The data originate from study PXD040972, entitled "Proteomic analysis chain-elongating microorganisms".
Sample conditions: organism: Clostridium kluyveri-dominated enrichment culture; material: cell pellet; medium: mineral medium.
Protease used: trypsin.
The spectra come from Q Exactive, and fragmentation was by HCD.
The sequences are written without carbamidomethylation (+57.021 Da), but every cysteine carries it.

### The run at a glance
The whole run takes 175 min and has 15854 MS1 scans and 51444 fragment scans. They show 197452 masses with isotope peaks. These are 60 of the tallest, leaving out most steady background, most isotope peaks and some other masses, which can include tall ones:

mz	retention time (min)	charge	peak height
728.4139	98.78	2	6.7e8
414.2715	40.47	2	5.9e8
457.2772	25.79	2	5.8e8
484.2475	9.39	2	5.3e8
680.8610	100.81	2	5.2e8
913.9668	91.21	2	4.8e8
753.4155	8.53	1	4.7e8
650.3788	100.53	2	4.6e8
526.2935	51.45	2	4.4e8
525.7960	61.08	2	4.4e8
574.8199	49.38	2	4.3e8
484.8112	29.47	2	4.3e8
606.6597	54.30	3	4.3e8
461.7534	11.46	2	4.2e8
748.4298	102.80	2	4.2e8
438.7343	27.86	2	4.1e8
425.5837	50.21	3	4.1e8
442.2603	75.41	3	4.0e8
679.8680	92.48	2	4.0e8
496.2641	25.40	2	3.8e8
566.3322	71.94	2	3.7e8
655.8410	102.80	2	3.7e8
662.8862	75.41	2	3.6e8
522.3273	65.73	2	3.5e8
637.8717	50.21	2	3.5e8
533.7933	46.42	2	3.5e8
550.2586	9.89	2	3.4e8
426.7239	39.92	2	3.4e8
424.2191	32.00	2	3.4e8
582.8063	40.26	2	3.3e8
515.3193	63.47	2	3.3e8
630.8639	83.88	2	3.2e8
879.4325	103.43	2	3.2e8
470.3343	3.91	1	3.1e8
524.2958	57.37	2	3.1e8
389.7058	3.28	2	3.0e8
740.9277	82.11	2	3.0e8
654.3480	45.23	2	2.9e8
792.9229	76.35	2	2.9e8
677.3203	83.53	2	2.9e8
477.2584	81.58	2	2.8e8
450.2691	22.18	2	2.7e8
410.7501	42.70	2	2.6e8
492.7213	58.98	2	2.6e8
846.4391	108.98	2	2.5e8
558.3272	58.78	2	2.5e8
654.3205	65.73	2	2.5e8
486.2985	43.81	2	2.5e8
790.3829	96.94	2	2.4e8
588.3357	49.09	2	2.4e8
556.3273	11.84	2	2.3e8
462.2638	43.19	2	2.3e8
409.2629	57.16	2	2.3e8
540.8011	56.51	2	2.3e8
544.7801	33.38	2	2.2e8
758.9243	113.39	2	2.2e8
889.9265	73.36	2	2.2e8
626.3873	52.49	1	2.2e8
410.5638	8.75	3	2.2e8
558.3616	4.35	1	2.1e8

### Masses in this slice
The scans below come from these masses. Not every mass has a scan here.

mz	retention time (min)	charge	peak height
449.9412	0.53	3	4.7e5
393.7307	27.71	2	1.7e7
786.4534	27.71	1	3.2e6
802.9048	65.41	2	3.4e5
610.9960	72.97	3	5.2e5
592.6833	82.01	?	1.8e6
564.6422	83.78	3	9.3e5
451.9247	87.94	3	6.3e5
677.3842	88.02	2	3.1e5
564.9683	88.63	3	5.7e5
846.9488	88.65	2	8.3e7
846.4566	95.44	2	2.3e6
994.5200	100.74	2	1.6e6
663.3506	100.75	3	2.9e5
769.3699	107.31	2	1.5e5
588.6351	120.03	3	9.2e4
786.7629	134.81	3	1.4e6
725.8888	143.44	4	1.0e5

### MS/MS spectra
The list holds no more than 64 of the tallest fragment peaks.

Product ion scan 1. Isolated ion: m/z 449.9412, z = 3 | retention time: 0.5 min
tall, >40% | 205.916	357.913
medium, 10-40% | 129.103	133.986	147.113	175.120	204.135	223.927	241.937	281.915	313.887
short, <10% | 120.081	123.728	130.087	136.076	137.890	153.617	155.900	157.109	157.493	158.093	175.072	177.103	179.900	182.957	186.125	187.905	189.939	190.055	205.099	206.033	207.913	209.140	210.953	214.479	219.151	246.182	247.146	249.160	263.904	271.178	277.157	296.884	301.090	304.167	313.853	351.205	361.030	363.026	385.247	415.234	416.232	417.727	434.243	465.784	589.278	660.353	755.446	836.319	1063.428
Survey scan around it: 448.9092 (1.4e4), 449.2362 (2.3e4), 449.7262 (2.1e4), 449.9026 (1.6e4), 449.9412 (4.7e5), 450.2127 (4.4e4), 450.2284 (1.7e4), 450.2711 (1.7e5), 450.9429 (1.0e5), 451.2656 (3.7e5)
Proposed peptide: no confident match

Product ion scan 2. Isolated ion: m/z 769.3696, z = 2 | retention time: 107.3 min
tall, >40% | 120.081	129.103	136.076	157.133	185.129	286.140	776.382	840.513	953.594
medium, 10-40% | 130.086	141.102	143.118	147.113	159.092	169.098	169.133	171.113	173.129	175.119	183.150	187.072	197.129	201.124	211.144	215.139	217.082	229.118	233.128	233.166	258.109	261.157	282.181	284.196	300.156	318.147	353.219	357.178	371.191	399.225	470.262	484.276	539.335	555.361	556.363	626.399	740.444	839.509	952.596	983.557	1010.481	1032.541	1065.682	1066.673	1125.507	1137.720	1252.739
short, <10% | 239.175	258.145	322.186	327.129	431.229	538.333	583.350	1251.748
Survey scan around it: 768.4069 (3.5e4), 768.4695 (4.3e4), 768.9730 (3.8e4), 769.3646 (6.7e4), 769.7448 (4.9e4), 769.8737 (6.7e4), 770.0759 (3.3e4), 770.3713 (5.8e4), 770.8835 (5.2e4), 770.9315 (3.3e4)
Proposed peptide: IGLEDSFPPMEFR - 0.99
What each peak is:
  120.081 imm. F
  143.118 a2
  171.113 b2
  175.119 y1
  284.196 b3
  322.186 y2
  776.382 y6
  1010.481 y8
  1125.507 y9
Likely co-fragmented peptide: ALVDAIIVNAPIAVR, charge 2, m/z 767.97; its peaks: b2 185.129, b4 399.225, b5 470.262, y5 555.361, b6 583.350, y6 626.399, y7 740.444, y8 839.509, y9 952.596, y10 1065.682, y12 1251.748

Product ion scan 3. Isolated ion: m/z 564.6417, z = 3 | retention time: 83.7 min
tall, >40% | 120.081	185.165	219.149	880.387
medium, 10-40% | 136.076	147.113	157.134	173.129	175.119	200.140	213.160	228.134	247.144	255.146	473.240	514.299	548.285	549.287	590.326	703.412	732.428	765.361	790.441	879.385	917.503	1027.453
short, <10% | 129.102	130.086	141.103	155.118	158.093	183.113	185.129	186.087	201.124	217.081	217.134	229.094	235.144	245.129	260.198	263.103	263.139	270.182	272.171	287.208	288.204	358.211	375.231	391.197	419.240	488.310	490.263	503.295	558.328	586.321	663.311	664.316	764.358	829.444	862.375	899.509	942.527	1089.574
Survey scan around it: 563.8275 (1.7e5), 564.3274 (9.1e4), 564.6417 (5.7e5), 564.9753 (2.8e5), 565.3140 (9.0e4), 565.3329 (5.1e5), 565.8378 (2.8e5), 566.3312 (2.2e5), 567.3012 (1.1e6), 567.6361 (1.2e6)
Proposed peptide: NIYVIGGNASISQSIR - 0.99
What each peak is:
  136.076 imm. Y
  158.093 y1-NH3
  175.119 y1
  200.140 a2
  228.134 b2
  229.094 internal GGN
  270.182 internal VIG
  288.204 y2
  358.211 y3-NH3
  375.231 y3
  391.197 b3
  473.240 b4-NH3
  490.263 b4
  503.295 y4
  586.321 b5-NH3
  590.326 y5
  703.412 y6
  790.441 y7
  1089.574 y11

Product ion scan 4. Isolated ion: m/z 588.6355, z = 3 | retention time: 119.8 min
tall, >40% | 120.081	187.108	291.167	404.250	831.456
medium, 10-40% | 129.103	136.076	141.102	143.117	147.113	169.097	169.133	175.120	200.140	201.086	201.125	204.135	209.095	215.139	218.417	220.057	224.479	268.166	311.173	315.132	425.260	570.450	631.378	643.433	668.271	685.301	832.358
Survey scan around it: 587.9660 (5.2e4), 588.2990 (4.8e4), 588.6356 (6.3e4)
Proposed peptide: DPVNMAGFVAENILSGK as its M+2 isotope - 0.99
What each peak is:
  120.081 imm. F
  129.103 y1-H2O
  147.113 y1
  187.108 y2-NH3
  201.086 internal AE
  201.125 internal LS
  204.135 y2
  291.167 y3
  311.173 internal PVN
  315.132 internal AEN
  404.250 y4
  631.378 y6
  668.271 b7-NH3
  685.301 b7
  831.456 y8
  832.358 b8

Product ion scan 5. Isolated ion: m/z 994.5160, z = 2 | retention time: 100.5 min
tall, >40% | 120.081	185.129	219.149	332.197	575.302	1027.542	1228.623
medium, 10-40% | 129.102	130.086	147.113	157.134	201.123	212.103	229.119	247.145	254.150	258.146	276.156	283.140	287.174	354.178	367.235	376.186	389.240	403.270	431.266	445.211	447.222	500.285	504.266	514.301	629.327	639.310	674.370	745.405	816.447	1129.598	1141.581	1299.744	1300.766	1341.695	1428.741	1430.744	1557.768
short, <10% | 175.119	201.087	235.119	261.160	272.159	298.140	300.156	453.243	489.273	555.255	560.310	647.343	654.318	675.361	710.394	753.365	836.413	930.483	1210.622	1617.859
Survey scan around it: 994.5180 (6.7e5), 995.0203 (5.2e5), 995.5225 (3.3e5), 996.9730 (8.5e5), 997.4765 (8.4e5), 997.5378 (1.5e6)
Proposed peptide: AIFVESISNPNAAVADIEK - 0.99
What each peak is:
  120.081 imm. F
  129.102 y1-H2O
  130.086 y1-NH3
  147.113 y1
  157.134 a2
  185.129 b2
  201.123 internal SI
  212.103 internal NP
  219.149 internal FV-CO
  229.119 internal VE
  247.145 internal FV
  258.146 y2-H2O
  261.160 internal IF
  276.156 y2
  283.140 internal PNA
  300.156 internal ADI
  332.197 b3
  354.178 internal PNAA
  376.186 internal FVE
  389.240 y3
  403.270 a4
  431.266 b4
  453.243 internal PNAAV
  489.273 internal IFVE
  504.266 y4
  560.310 b5
  575.302 y5
  629.327 b6-H2O
  647.343 b6
  674.370 y6
  745.405 y7
  816.447 y8
  930.483 y9
  1027.542 y10
  1141.581 y11
  1210.622 y12-H2O
  1228.623 y12
  1341.695 y13
  1428.741 y14
  1557.768 y15

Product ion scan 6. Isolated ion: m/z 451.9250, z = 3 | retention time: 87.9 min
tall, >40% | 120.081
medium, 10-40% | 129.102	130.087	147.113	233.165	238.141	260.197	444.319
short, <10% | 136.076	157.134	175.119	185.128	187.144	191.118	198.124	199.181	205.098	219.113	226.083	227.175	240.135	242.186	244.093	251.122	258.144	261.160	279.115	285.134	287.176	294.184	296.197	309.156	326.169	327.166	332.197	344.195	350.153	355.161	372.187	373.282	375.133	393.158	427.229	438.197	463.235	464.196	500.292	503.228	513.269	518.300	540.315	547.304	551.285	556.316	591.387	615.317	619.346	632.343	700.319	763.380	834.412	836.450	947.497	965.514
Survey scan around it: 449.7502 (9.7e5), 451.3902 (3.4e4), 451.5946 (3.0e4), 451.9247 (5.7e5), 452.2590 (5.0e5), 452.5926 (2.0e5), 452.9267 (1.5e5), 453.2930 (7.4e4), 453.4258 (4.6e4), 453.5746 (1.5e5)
Proposed peptide: FLKENMFAIIK - 0.99
What each peak is:
  120.081 imm. F
  129.102 y1-H2O
  130.087 y1-NH3
  147.113 y1
  157.134 internal AI-CO
  185.128 internal AI
  187.144 y3++
  191.118 internal FA-CO
  199.181 internal II-CO
  219.113 internal FA
  226.083 internal EN-H2O
  227.175 internal II
  233.165 a2
  240.135 internal KE-H2O
  242.186 y2-H2O
  244.093 internal EN
  251.122 internal MF-CO
  258.144 internal KE
  260.197 y2
  261.160 b2
  279.115 internal MF
  296.197 y5++
  332.197 internal FAI
  350.153 internal MFA
  372.187 internal KEN
  373.282 y3
  375.133 internal ENM
  393.158 internal NMF
  444.319 y4
  463.235 internal MFAI
  464.196 internal NMFA
  500.292 b4-H2O
  503.228 internal KENM
  518.300 b4
  547.304 y9++
  591.387 y5
  615.317 b5-NH3
  632.343 b5
  763.380 b6
  947.497 y8-H2O
  965.514 y8

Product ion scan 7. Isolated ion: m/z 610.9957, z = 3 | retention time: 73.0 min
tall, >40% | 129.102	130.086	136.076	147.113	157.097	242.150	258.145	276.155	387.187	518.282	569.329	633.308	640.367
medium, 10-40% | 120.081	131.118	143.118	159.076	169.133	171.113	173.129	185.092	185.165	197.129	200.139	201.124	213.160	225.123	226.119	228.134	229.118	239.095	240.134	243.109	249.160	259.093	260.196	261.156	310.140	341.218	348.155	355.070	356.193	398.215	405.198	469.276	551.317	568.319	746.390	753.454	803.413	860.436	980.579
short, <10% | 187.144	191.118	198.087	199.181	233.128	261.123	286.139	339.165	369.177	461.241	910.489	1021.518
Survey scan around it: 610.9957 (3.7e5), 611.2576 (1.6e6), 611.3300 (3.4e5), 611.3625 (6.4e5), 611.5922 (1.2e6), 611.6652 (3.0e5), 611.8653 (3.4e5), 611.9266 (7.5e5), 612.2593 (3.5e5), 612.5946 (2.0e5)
Proposed peptide: SPYLIDKADFIAVHNK - 0.90
What each peak is:
  120.081 imm. F
  129.102 y1-H2O
  130.086 y1-NH3
  136.076 imm. Y
  147.113 y1
  157.097 a2
  185.092 b2
  261.156 y2
  348.155 b3
  398.215 y3
  461.241 b4
  568.319 y5

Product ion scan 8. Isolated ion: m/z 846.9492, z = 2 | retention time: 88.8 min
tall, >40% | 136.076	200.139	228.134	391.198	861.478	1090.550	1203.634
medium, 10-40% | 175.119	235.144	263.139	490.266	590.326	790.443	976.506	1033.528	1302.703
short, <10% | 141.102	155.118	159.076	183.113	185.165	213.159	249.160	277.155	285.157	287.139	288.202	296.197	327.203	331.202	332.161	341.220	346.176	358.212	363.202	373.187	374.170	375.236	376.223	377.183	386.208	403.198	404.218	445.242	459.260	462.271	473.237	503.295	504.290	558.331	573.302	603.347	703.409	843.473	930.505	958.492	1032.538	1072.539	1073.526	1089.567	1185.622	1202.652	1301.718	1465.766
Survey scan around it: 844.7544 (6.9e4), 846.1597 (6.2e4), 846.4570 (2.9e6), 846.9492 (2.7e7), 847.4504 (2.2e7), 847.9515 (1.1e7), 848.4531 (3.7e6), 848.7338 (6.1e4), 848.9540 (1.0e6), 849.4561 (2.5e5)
Compared with scan 3, this peptide measures about 0.98 Da heavier. Shared peaks include that scan's b4, y1, y2, y3, y4, y5, y6 and y7. Moved by the same mass: that scan's y11 to 1090.550.
Proposed peptide: NIYVIGGN[+0.9840]ASISQSIR - 0.99
What each peak is:
  136.076 imm. Y
  159.076 internal AS
  175.119 y1
  185.165 internal VI-CO
  200.139 a2
  213.159 internal VI
  228.134 b2
  235.144 internal YV-CO
  249.160 internal IY-CO
  263.139 internal YV
  277.155 internal IY
  288.202 y2
  327.203 internal VIGG
  358.212 y3-NH3
  363.202 a3
  373.187 b3-H2O
  374.170 b3-NH3
  375.236 y3
  376.223 internal IYV
  391.198 b3
  462.271 a4
  473.237 b4-NH3
  490.266 b4
  503.295 y4
  573.302 y5-NH3
  590.326 y5
  603.347 b5
  703.409 y6
  790.443 y7
  843.473 y8-H2O
  861.478 y8
  958.492 y9-H2O
  976.506 y9
  1033.528 y10
  1072.539 y11-H2O
  1073.526 y11-NH3
  1090.550 y11
  1185.622 y12-H2O
  1203.634 y12
  1302.703 y13
  1465.766 y14

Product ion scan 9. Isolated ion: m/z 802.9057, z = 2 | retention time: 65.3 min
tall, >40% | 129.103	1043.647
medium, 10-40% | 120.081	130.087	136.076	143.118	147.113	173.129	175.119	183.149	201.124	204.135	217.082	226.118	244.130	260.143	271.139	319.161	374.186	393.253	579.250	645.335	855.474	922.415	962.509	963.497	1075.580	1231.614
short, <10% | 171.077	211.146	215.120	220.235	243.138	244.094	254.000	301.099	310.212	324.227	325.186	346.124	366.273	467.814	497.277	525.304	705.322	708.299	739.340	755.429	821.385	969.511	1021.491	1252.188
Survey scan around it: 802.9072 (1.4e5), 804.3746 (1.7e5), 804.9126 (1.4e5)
Proposed peptide: MKNPIVTIEMEN[+0.9840]GK - 0.99
What each peak is:
  129.103 y1-H2O
  130.087 y1-NH3
  147.113 y1
  204.135 y2
  260.143 b2
  310.212 internal PIV
  319.161 y3
  325.186 internal NPI
  374.186 b3
  579.250 y5
  708.299 y6
  821.385 y7
  922.415 y8
  1021.491 y9
  1231.614 y11

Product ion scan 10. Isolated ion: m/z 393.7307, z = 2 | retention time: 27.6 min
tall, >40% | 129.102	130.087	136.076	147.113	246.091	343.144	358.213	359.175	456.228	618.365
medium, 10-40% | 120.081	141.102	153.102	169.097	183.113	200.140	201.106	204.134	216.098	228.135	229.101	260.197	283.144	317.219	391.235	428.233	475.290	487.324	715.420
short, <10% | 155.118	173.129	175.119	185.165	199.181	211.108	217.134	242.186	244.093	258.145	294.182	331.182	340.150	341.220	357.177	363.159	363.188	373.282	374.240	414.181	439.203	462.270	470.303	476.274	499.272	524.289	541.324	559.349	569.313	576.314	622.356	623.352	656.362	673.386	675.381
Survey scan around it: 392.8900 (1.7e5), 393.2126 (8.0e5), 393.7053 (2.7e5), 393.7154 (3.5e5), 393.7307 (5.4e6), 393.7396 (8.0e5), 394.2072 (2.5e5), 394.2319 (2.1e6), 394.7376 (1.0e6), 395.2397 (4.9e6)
Proposed peptide: APMNIIK - 0.99
What each peak is:
  129.102 y1-H2O
  130.087 y1-NH3
  141.102 a2
  147.113 y1
  169.097 b2
  242.186 y2-H2O
  260.197 y2
  341.220 internal NII
  343.144 internal PMN
  358.213 y6++
  359.175 internal MNI
  373.282 y3
  414.181 b4
  456.228 internal PMNI
  470.303 y4-NH3
  487.324 y4
  569.313 internal PMNII
  618.365 y5
  715.420 y6

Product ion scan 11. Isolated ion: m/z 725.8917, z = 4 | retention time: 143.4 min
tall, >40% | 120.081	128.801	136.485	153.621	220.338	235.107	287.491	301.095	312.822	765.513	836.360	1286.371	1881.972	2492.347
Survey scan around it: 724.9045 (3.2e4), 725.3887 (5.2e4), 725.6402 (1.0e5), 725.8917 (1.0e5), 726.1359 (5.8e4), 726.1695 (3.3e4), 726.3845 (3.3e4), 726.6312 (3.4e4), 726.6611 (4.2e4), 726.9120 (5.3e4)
Proposed peptide: none found

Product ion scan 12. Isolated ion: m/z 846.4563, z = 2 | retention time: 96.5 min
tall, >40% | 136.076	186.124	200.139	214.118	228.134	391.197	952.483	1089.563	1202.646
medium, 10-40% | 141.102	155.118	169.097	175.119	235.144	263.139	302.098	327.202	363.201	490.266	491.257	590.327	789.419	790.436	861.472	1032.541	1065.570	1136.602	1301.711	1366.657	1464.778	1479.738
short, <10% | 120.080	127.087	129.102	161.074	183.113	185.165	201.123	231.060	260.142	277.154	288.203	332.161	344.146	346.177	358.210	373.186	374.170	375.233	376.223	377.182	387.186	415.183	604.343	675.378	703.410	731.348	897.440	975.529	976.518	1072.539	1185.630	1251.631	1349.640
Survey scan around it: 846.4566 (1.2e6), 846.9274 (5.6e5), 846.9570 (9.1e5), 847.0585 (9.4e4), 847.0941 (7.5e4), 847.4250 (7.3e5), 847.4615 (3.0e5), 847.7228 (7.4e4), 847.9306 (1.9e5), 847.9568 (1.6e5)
Same neutral mass as scan 3, in a different charge state, but 13 min later. Recurring here: that scan's b4, y1, y2, y3, y5, y6, y7 and y11.
Proposed peptide: NIYVIGGNASISQSIR - 0.99
What each peak is:
  136.076 imm. Y
  175.119 y1
  183.113 internal SI-H2O
  200.139 a2
  201.123 internal SI
  228.134 b2
  235.144 internal YV-CO
  263.139 internal YV
  277.154 internal IY
  288.203 y2
  327.202 internal VIGG
  358.210 y3-NH3
  363.201 a3
  373.186 b3-H2O
  374.170 b3-NH3
  375.233 y3
  376.223 internal IYV
  391.197 b3
  490.266 b4
  590.327 y5
  703.410 y6
  790.436 y7
  861.472 y8
  975.529 y9
  1032.541 y10
  1072.539 y11-NH3
  1089.563 y11
  1185.630 y12-NH3
  1202.646 y12
  1301.711 y13
  1464.778 y14

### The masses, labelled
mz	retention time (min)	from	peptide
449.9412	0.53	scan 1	not assigned
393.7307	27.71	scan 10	APMNIIK
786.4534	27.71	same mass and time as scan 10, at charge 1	APMNIIK
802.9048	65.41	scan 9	MKNPIVTIEMEN[+0.9840]GK
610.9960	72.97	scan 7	SPYLIDKADFIAVHNK
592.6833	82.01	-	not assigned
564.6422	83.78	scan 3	NIYVIGGNASISQSIR
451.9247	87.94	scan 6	FLKENMFAIIK
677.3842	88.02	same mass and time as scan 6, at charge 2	FLKENMFAIIK
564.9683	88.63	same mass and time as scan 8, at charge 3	NIYVIGGN[+0.9840]ASISQSIR
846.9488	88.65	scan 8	NIYVIGGN[+0.9840]ASISQSIR
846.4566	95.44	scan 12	NIYVIGGNASISQSIR
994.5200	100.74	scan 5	AIFVESISNPNAAVADIEK
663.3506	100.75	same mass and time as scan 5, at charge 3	AIFVESISNPNAAVADIEK
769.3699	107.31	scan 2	IGLEDSFPPMEFR
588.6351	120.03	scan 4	DPVNMAGFVAENILSGK as its M+2 isotope
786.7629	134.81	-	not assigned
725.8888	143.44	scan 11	not assigned